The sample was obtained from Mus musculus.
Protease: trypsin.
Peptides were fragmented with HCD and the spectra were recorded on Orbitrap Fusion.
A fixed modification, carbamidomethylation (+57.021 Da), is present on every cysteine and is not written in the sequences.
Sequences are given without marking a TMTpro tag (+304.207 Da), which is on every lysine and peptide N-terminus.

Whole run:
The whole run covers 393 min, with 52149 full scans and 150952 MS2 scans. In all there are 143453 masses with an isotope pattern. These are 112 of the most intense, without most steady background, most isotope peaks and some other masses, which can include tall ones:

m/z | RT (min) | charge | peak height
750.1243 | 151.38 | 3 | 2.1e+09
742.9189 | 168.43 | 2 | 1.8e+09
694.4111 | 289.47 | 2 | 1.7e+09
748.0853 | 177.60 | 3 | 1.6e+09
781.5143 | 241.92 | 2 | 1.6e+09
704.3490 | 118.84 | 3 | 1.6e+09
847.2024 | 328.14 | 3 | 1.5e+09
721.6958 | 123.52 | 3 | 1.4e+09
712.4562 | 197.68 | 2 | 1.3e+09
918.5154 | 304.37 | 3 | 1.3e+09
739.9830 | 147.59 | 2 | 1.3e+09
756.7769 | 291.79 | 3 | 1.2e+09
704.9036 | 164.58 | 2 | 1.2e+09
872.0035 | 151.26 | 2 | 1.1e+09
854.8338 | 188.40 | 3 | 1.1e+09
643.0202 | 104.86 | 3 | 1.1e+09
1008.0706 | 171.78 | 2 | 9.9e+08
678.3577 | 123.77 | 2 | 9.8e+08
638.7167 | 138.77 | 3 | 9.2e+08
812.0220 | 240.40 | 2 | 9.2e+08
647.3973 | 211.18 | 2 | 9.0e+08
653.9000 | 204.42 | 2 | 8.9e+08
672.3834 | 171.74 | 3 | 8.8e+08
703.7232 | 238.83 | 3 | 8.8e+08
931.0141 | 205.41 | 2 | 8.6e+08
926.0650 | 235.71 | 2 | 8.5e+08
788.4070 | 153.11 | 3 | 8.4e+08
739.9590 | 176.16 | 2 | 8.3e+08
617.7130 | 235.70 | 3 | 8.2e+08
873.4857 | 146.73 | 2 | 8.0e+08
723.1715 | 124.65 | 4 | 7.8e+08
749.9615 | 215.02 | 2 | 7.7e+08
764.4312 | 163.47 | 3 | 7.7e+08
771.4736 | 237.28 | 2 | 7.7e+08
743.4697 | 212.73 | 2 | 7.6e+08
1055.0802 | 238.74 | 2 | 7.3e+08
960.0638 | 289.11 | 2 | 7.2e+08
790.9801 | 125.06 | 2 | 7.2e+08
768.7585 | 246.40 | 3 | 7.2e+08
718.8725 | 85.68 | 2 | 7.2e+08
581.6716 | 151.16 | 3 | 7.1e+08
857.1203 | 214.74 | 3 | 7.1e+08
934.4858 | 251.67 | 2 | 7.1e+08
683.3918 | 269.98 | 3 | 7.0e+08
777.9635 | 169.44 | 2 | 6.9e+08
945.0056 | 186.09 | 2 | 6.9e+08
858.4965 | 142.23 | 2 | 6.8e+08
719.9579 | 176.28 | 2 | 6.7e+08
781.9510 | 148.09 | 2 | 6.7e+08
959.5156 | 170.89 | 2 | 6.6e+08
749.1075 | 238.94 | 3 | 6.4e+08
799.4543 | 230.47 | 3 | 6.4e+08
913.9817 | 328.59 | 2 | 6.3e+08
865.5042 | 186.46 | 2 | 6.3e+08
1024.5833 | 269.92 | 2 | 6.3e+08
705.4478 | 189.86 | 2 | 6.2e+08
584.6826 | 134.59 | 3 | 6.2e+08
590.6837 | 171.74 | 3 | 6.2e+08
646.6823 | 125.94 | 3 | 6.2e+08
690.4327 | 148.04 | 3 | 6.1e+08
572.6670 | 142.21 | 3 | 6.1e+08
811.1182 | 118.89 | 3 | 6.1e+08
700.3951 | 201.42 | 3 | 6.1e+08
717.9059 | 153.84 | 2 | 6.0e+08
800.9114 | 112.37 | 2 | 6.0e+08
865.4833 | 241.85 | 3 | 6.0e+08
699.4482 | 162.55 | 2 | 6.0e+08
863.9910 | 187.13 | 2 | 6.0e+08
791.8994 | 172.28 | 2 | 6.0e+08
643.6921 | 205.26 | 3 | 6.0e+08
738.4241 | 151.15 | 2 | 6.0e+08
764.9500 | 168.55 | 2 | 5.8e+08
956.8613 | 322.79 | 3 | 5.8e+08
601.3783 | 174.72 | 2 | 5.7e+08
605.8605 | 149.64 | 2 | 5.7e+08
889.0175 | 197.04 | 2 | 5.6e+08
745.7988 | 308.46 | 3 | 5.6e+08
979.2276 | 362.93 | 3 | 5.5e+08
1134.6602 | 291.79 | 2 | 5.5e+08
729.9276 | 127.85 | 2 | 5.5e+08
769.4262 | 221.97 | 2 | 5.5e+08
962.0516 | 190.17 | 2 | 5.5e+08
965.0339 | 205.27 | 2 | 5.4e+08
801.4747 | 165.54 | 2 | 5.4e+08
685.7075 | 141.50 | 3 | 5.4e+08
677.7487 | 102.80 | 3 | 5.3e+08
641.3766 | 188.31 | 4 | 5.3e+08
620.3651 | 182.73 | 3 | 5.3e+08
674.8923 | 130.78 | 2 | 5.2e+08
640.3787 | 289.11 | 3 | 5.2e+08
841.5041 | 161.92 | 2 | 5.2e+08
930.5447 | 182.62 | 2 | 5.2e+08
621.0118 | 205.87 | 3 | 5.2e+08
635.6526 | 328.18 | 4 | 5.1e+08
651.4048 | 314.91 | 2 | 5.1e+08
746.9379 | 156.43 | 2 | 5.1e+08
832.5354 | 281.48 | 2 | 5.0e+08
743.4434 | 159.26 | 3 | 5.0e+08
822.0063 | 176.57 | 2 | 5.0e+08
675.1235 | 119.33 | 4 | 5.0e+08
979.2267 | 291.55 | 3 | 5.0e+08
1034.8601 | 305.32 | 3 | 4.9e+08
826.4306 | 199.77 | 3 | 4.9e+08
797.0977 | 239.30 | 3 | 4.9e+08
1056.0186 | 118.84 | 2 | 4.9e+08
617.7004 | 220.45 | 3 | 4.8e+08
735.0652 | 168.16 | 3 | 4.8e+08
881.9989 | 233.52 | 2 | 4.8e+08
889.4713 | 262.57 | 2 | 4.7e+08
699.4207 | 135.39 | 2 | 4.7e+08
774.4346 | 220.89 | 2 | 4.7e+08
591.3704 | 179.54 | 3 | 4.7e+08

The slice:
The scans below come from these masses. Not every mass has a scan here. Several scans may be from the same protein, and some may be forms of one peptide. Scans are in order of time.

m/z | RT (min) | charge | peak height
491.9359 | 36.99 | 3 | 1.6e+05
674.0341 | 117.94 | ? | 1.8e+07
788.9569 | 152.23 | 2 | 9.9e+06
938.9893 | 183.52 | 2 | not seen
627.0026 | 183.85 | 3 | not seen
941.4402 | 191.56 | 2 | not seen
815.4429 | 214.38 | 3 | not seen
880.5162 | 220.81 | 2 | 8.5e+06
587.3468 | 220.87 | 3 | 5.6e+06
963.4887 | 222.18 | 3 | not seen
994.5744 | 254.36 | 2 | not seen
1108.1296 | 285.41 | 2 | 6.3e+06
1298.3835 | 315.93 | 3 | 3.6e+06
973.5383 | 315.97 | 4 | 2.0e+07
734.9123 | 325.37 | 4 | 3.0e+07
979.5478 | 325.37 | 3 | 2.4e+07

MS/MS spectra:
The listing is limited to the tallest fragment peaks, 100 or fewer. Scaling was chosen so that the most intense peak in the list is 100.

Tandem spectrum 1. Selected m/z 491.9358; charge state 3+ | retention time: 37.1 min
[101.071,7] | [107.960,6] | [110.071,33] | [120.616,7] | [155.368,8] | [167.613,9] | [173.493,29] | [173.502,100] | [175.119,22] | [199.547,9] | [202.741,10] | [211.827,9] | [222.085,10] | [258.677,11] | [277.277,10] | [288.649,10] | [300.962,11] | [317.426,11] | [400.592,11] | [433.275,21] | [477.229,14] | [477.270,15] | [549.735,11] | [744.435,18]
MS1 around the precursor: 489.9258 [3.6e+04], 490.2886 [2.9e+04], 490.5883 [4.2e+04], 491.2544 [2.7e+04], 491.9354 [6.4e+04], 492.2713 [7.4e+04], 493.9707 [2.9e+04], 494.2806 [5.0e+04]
Leading candidate: unidentified

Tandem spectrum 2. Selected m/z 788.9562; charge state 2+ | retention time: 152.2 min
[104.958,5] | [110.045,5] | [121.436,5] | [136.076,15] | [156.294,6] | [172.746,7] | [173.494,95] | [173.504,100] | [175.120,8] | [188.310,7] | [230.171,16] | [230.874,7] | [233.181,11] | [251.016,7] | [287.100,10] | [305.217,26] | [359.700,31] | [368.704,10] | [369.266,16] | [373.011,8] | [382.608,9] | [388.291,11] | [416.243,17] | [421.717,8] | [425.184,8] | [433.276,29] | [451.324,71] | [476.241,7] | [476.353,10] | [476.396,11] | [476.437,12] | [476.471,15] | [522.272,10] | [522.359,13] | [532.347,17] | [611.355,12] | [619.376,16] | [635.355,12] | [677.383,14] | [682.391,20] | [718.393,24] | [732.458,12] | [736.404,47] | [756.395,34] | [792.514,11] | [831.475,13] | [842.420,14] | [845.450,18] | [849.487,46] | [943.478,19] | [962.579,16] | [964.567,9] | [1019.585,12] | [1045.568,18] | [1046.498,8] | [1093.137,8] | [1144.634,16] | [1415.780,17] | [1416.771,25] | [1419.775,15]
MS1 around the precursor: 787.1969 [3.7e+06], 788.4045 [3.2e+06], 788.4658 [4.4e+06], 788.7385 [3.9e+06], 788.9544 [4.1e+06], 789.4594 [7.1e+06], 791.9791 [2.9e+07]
Leading candidate: QVSISFCK
Estimated confidence: 99%
From: 60S ribosomal export protein NMD3 (Nmd3, Q99L48)
Assignments: 305.22 whole tag; 433.28 b1; 451.32 y1; 532.35 b2; 611.36 y2; 619.38 b3; 732.46 b4; 845.45 y4; 1045.57 y6; 1144.63 y7
Apparently also in the isolation window: GCITIIGGGDTATCCAK/3 at m/z 788.40, with 522.27 b2; 522.36 y2; 635.36 b3; 682.39 y3; 736.40 b4; 842.42 y4; 849.49 b5; 1019.59 b7

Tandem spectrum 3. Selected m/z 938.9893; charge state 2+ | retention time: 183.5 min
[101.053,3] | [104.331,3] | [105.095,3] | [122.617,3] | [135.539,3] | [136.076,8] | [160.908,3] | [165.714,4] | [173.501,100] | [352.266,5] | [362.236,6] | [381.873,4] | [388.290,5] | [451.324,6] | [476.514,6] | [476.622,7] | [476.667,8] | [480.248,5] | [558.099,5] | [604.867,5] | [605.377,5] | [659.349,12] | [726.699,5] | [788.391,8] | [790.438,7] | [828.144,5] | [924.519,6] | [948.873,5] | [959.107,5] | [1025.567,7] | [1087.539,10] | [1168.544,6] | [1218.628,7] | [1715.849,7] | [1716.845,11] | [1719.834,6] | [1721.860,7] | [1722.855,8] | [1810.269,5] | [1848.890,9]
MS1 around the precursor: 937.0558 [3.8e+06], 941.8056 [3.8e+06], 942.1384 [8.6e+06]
Leading candidate: GWLEAVEEPTQTGR
Estimated confidence: 90%
From: Cullin-associated NEDD8-dissociated protein 2 (Cand2, Q6ZQ73)
Assignments: 362.24 b1; 659.35 y6; 788.39 y7; 790.44 b4; 1087.54 y10; 1218.63 b8

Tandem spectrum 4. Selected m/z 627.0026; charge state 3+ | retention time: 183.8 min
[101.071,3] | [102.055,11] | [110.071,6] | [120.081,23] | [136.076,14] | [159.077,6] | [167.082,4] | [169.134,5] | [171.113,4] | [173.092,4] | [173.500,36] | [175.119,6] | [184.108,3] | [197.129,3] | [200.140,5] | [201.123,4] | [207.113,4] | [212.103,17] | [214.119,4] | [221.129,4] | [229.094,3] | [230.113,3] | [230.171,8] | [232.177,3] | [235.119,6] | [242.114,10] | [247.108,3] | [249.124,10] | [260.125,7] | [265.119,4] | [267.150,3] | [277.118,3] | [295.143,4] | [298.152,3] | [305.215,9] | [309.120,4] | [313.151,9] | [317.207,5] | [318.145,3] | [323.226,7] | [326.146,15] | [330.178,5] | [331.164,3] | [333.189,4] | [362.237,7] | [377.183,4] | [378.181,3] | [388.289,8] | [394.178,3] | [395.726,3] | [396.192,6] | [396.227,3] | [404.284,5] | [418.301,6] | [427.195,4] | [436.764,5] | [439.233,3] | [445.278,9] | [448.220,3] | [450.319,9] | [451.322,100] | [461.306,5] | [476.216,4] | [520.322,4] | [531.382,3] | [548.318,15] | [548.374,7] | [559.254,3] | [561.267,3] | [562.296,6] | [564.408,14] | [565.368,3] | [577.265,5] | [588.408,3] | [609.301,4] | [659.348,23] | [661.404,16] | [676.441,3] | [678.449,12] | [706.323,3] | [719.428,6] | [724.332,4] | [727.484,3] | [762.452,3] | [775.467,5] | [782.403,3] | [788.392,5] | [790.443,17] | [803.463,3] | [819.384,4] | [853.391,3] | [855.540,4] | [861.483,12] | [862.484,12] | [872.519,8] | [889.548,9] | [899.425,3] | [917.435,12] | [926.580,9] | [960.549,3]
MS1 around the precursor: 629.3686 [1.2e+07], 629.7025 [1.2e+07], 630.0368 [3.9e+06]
Leading candidate: GWLEAVEEPTQTGR at M+2
Estimated confidence: 90%
From: Cullin-associated NEDD8-dissociated protein 2 (Cand2, Q6ZQ73)
Assignments: 101.07 Q immonium; 102.06 E immonium; 175.12 y1; 305.22 whole tag; 330.18 y6^2+; 333.19 y3; 362.24 b1; 520.32 a2; 548.32 b2; 562.30 y5; 659.35 y6; 661.40 b3; 762.45 a4; 788.39 y7; 790.44 b4; 861.48 b5; 862.48 b5 M+1; 899.43 y8-H2O; 917.44 y8; 960.55 b6

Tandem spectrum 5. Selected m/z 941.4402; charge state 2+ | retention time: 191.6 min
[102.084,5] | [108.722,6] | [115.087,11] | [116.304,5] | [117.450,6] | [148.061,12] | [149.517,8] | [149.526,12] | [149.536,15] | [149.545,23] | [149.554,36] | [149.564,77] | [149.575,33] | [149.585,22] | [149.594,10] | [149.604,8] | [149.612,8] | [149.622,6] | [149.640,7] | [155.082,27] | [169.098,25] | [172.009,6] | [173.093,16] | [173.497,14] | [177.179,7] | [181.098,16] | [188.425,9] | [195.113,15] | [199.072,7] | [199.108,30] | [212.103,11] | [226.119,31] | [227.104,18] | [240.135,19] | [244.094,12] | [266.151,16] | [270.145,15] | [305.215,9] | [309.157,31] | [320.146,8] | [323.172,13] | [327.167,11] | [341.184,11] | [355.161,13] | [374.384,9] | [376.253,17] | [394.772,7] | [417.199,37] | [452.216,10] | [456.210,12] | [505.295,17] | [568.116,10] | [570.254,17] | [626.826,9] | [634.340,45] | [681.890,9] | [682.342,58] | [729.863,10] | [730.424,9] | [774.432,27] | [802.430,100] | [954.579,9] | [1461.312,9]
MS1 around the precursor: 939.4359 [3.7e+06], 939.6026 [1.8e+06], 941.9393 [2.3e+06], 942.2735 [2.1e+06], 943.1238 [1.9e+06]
Leading candidate: not identified

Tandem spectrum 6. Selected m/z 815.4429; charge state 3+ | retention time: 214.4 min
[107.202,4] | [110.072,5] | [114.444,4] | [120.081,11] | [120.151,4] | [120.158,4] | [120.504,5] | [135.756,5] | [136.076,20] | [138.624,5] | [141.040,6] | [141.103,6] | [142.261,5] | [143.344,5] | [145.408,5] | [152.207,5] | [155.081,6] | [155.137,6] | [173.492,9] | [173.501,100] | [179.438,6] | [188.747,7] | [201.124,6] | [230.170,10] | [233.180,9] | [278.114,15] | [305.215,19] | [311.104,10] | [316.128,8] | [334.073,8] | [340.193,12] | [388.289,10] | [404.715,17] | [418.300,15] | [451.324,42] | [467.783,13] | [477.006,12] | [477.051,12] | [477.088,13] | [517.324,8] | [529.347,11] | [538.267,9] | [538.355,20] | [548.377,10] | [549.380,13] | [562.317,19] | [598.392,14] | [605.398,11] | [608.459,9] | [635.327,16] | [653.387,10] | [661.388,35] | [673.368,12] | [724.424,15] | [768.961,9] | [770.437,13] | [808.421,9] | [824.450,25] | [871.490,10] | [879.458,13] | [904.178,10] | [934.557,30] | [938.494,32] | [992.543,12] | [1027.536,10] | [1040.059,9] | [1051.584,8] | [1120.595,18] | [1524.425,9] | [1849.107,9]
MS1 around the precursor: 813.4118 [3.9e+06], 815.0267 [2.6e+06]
Leading candidate: EQVYNISIN(deam)GSPLADSK
Estimated confidence: 90%
From: Borealin (Cdca8, Q8BHX3)
Assignments: 136.08 Y immonium; 305.22 whole tag; 451.32 y1; 467.78 y6^2+; 538.36 y2; 562.32 b2; 653.39 y3; 661.39 b3; 724.42 y4; 824.45 b4; 934.56 y6; 938.49 b5; 1051.58 b6; 1120.60 b7-H2O

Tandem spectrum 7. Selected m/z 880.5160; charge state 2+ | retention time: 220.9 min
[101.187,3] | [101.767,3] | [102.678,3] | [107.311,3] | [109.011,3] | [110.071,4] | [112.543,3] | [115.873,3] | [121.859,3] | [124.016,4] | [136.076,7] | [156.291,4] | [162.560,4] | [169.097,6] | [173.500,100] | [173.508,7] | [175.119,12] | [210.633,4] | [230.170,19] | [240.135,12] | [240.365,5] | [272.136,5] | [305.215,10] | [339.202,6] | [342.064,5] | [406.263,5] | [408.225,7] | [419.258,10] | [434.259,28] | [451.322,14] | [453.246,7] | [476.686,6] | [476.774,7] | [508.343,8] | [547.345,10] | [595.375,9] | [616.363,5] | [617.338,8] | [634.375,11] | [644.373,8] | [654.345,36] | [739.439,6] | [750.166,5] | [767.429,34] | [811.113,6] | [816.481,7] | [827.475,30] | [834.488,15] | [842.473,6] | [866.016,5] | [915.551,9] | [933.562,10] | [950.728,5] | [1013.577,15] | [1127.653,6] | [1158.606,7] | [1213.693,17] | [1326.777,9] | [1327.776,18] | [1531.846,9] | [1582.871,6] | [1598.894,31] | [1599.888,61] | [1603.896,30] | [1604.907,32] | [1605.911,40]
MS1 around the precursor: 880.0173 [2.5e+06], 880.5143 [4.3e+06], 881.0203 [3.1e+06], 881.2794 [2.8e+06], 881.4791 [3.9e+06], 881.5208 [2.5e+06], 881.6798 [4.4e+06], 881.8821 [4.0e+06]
Leading candidate: EISLSVPIGGGASLR
Estimated confidence: 99%
From: Borealin (Cdca8, Q8BHX3)
Assignments: 175.12 y1; 305.22 whole tag; 406.26 a1; 434.26 b1; 453.25 internal PIGGGA; 547.35 b2; 616.36 b3-H2O; 617.34 y7; 634.38 b3; 816.48 b5-H2O; 827.48 y9; 834.49 b5; 915.55 b6-H2O; 933.56 b6; 1013.58 y11; 1213.69 y13; 1326.78 y14

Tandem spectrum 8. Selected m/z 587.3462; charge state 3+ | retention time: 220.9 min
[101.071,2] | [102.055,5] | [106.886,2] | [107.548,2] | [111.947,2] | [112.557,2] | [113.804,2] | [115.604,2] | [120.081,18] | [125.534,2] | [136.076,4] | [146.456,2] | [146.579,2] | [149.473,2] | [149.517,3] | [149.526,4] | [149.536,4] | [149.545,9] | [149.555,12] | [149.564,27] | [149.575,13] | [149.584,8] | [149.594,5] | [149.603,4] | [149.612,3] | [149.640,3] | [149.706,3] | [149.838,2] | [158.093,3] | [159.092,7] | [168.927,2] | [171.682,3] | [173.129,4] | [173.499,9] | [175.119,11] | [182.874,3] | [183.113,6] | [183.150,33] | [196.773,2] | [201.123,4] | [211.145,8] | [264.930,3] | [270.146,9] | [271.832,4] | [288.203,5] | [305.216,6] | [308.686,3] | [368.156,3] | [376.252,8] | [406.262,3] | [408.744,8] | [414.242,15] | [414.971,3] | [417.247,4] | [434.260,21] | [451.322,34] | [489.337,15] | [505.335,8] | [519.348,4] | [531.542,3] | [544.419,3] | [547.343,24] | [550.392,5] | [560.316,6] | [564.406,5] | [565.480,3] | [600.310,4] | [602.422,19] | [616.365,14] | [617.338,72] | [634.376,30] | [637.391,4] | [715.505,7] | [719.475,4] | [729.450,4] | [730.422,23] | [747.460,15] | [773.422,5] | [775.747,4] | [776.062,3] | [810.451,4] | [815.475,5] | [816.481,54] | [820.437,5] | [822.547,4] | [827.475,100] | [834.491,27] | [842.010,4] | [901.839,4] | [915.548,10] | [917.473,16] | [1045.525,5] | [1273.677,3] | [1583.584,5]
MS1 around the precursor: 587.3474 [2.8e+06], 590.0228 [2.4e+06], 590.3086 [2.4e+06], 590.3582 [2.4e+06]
The same neutral mass as scan 7, in a different charge state and at about the same time. Recurring here: scan 7's b1, b2, b3, b5, y1, y7 and y9.
Leading candidate: EISLSVPIGGGASLR
Estimated confidence: 99%
From: Borealin (Cdca8, Q8BHX3)
Assignments: 102.06 E immonium; 158.09 y1-NH3; 173.13 internal IS-CO; 175.12 y1; 183.11 internal IS-H2O; 183.15 internal PI-CO; 201.12 internal IS; 211.15 internal PI; 288.20 y2; 305.22 whole tag; 406.26 a1; 414.24 y9^2+; 434.26 b1; 519.35 a2; 547.34 b2; 560.32 y6; 600.31 y7-NH3; 616.37 b3-H2O; 617.34 y7; 634.38 b3; 729.45 b4-H2O; 730.42 y8; 747.46 b4; 810.45 y9-NH3; 816.48 b5-H2O; 827.48 y9; 834.49 b5; 915.55 b6-H2O

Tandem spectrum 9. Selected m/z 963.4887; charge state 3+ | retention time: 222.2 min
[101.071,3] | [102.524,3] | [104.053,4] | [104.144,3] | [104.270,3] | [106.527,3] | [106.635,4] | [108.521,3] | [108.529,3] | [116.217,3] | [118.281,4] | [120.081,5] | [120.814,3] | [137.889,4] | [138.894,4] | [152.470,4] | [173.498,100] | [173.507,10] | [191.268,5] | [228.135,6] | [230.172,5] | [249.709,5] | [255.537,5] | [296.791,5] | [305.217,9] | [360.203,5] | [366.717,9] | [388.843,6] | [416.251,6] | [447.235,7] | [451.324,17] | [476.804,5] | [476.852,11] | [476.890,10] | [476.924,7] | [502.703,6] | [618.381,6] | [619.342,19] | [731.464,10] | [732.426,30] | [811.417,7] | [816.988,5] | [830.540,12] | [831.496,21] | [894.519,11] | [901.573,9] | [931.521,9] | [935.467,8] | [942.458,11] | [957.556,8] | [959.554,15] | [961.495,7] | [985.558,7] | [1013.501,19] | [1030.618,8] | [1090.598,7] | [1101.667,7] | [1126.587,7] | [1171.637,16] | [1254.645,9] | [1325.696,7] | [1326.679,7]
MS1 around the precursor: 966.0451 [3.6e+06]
Leading candidate: ENALVQMADASQAQLAMNHLSGQR at M+1
Estimated confidence: 98%
From: Polypyrimidine tract-binding protein 3 (Ptbp3, Q8BHD7)
Assignments: 101.07 Q immonium; 104.05 M immonium; 305.22 whole tag; 360.20 y3; 447.24 y4; 619.34 b3; 732.43 b4; 811.42 y7; 831.50 b5; 942.46 y8; 959.55 b6; 1013.50 y9; 1090.60 b7; 1126.59 y10; 1254.65 y11; 1325.70 y12

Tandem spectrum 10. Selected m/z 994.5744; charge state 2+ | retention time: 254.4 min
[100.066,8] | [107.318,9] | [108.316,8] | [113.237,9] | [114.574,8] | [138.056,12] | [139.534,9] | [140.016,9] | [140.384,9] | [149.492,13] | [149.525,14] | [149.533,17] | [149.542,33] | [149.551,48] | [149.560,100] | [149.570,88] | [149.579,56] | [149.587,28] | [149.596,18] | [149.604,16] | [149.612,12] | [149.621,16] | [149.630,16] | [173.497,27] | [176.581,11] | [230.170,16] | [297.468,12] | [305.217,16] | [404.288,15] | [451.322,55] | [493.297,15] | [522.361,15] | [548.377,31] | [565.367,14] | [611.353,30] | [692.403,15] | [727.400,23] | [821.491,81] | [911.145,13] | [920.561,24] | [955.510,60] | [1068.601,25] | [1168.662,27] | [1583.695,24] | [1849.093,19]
Leading candidate: STFSVEIVPICK
Estimated confidence: 99%
From: 60S ribosomal export protein NMD3 (Nmd3, Q99L48)
Assignments: 305.22 whole tag; 451.32 y1; 493.30 b2; 611.35 y2; 727.40 b4; 821.49 y4; 920.56 y5; 955.51 b6; 1068.60 b7

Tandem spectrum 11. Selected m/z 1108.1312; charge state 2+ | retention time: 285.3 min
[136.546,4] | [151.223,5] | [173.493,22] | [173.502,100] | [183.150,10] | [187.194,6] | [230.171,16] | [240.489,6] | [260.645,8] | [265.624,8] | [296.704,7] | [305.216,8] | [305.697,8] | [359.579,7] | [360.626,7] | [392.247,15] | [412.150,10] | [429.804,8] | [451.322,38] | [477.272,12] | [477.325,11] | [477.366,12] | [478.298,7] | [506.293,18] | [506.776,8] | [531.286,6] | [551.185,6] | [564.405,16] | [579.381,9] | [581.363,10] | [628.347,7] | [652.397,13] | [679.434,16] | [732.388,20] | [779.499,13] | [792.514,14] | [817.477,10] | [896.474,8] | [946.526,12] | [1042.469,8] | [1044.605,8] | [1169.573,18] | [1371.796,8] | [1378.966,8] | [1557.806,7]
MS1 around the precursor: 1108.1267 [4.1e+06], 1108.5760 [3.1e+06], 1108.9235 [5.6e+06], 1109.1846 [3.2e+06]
Leading candidate: SNPELTTLFESIQK
Estimated confidence: 99%
From: Cullin-associated NEDD8-dissociated protein 2 (Cand2, Q6ZQ73)
Assignments: 305.22 whole tag; 392.25 b1; 451.32 y1; 478.30 a2; 506.29 b2; 579.38 y2; 732.39 b4; 779.50 y4; 946.53 b6

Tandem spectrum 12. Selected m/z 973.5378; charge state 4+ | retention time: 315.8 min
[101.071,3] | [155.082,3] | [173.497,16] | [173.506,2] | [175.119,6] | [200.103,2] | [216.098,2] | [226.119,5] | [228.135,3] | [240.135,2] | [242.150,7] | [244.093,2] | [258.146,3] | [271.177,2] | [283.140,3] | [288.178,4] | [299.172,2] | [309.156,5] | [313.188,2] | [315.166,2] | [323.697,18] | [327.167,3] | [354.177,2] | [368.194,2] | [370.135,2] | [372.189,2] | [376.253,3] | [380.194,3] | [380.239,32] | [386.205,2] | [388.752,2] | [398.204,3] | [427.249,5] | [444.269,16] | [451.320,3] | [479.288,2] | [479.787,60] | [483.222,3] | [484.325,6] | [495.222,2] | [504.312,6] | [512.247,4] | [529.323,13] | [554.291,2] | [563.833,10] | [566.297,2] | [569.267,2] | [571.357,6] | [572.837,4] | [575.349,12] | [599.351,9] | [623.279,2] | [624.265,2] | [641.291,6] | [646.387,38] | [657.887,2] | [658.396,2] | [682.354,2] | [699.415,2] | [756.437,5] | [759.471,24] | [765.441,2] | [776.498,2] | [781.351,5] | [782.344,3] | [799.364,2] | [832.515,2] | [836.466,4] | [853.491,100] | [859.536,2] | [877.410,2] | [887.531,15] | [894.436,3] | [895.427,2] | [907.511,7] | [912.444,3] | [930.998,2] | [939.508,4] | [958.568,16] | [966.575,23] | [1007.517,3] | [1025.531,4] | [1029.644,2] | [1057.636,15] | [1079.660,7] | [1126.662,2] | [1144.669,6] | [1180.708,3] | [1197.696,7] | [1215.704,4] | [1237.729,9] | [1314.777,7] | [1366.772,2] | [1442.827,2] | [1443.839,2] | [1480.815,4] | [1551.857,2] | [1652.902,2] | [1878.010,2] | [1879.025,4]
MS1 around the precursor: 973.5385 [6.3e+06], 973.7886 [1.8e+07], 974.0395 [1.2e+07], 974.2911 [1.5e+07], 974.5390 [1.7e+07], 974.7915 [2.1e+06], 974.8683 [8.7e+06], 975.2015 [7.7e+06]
Leading candidate: AQAALQAVSAVQSGNLSLPGATANEGTLLPGQSPVLR
Estimated confidence: 99%
From: Polypyrimidine tract-binding protein 3 (Ptbp3, Q8BHD7)
Assignments: 101.07 Q immonium; 155.08 internal PG; 175.12 y1; 200.10 internal QA; 216.10 internal QS; 226.12 internal PGA; 228.14 internal VQ; 240.14 internal AVS-H2O; 242.15 internal LQ; 244.09 internal NE; 258.15 internal AVS; 271.18 y2-NH3; 283.14 internal PGQ; 299.17 internal QAV; 313.19 internal ALQ; 315.17 internal VQS; 327.17 internal PGAT; 372.19 internal VQSG; 376.25 b1; 386.21 internal QAVS; 398.20 internal PGATA; 427.25 y8^2+; 484.33 y4; 504.31 b2; 512.25 internal PGATAN; 566.30 internal PGQSPV; 571.36 y5; 575.35 b3; 646.39 b4; 699.42 y6; 756.44 y7; 759.47 b5; 836.47 y8-NH3; 853.49 y8; 859.54 a6; 887.53 b6; 931.00 y19-NH3^2+; 939.51 y19^2+; 958.57 b7; 966.58 y9; 1029.64 a8; 1057.64 b8; 1079.66 y10; 1126.66 b9-H2O; 1144.67 b9; 1180.71 y11; 1197.70 b10-H2O; 1215.70 b10; 1237.73 y12; 1314.78 b11; 1366.77 y13; 1442.83 b12; 1443.84 b12 M+1; 1480.82 y14; 1551.86 y15; 1652.90 y16; 1878.01 y19; 1879.03 y19 M+1

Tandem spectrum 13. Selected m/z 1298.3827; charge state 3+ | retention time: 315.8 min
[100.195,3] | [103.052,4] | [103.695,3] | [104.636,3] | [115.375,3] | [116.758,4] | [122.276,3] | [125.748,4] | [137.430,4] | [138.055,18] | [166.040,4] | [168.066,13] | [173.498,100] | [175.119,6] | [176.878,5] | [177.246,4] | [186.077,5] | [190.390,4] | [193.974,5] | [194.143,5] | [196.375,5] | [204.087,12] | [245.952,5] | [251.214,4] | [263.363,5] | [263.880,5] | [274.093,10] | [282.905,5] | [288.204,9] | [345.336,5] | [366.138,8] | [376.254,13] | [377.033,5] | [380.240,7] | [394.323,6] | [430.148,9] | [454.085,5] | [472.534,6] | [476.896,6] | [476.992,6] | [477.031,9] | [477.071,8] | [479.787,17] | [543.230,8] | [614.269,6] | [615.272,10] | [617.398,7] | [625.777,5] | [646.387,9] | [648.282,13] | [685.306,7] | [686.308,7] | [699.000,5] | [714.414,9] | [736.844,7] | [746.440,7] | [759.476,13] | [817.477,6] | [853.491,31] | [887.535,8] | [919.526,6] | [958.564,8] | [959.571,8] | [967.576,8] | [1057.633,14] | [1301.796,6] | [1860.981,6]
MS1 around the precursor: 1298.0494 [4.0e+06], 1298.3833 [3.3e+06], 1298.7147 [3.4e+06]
Leading candidate: AQAALQAVSAVQSGNLSLPGATANEGTLLPGQSPVLR at M+2
Estimated confidence: 80%
Alternative assignments: AQAALQAVSAVQSGN(deam)LSLPGATANEGTLLPGQSPVLR at M+1 (prob. 5%); something unlisted (prob. 15%)
Deamidation and a 13C precursor both add about 1 Da.
From: Polypyrimidine tract-binding protein 3 (Ptbp3, Q8BHD7)
Assignments for the first candidate: 175.12 y1; 194.14 y3^2+; 288.20 y2; 376.25 b1; 646.39 b4; 759.48 b5; 853.49 y8; 887.54 b6; 958.56 b7; 959.57 b7 M+1; 1057.63 b8; 1860.98 y19-NH3

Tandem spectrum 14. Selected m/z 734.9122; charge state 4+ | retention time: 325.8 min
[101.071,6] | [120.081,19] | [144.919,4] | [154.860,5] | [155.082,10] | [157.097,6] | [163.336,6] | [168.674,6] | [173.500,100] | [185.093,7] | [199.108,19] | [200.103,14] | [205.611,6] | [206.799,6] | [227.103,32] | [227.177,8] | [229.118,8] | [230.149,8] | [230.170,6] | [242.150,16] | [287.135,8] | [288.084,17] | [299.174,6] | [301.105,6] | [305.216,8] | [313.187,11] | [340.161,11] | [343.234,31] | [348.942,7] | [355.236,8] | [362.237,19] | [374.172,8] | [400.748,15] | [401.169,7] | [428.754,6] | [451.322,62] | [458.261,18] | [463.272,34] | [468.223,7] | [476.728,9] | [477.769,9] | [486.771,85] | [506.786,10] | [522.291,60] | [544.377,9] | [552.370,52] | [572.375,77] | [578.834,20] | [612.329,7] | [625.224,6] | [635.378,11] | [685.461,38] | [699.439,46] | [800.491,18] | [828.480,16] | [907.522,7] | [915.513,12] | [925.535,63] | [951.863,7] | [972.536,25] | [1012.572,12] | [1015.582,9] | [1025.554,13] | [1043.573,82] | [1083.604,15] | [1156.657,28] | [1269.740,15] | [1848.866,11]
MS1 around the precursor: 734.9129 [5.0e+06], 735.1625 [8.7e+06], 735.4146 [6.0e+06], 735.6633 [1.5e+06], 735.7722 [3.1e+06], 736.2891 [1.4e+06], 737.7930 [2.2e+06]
Leading candidate: GPLLDDGALLQAVSAGAASPEFTK
Estimated confidence: 99%
From: Protein FAM98A (Fam98a, Q3TJZ6)
Assignments: 101.07 Q immonium; 120.08 F immonium; 157.10 internal SP-CO; 185.09 internal SP; 199.11 internal PE-CO; 200.10 internal QA; 227.10 internal PE; 227.18 internal LL; 229.12 internal LD; 242.15 internal LQ; 287.14 internal SAGA; 288.08 internal DDG; 299.17 internal QAV; 305.22 whole tag; 313.19 internal LQA; 355.24 internal LLQ; 362.24 b1; 374.17 internal PEF; 401.17 internal LDDG; 451.32 y1; 463.27 y5^2+; 506.79 y6^2+; 544.38 a3; 552.37 y2; 572.38 b3; 685.46 b4; 699.44 y3; 800.49 b5; 828.48 y4; 907.52 y5-H2O; 915.51 b6; 925.54 y5; 972.54 b7; 1012.57 y6; 1015.58 a8; 1025.55 b8-H2O; 1043.57 b8; 1083.60 y7; 1156.66 b9; 1269.74 b10

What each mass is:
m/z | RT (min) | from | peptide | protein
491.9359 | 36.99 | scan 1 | unknown | -
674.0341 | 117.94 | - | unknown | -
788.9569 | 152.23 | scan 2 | QVSISFCK | Nmd3
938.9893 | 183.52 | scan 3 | GWLEAVEEPTQTGR | Cand2
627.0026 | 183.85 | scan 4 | GWLEAVEEPTQTGR at M+2 | Cand2
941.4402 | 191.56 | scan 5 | unknown | -
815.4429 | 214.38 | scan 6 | EQVYNISIN(deam)GSPLADSK | Cdca8
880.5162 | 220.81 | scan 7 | EISLSVPIGGGASLR | Cdca8
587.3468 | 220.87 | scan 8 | EISLSVPIGGGASLR | Cdca8
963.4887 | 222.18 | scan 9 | ENALVQMADASQAQLAMNHLSGQR at M+1 | Ptbp3
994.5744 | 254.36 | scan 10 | STFSVEIVPICK | Nmd3
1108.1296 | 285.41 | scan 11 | SNPELTTLFESIQK | Cand2
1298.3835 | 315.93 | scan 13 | AQAALQAVSAVQSGNLSLPGATANEGTLLPGQSPVLR at M+2 (uncertain) | Ptbp3
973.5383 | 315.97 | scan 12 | AQAALQAVSAVQSGNLSLPGATANEGTLLPGQSPVLR | Ptbp3
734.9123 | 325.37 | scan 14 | GPLLDDGALLQAVSAGAASPEFTK | Fam98a
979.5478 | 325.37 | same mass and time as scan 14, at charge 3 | GPLLDDGALLQAVSAGAASPEFTK | Fam98a

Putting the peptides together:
- Scans 2 and 10: 2 peptides of 60S ribosomal export protein NMD3 (Nmd3, Q99L48). These scans cover residues 49-56 and 240-251 of its 503 residues.
- Scans 3, 4 and 11: 2 peptides of Cullin-associated NEDD8-dissociated protein 2 (Cand2, Q6ZQ73). These scans cover residues 411-424 and 1208-1221 of its 1235 residues.
- Scans 6, 7 and 8: 2 peptides of Borealin (Cdca8, Q8BHX3). These scans cover residues 218-249 of its 289 residues.
- Scans 9, 12 and 13: 2 peptides of Polypyrimidine tract-binding protein 3 (Ptbp3, Q8BHD7). These scans cover residues 118-154 and 367-390 of its 523 residues.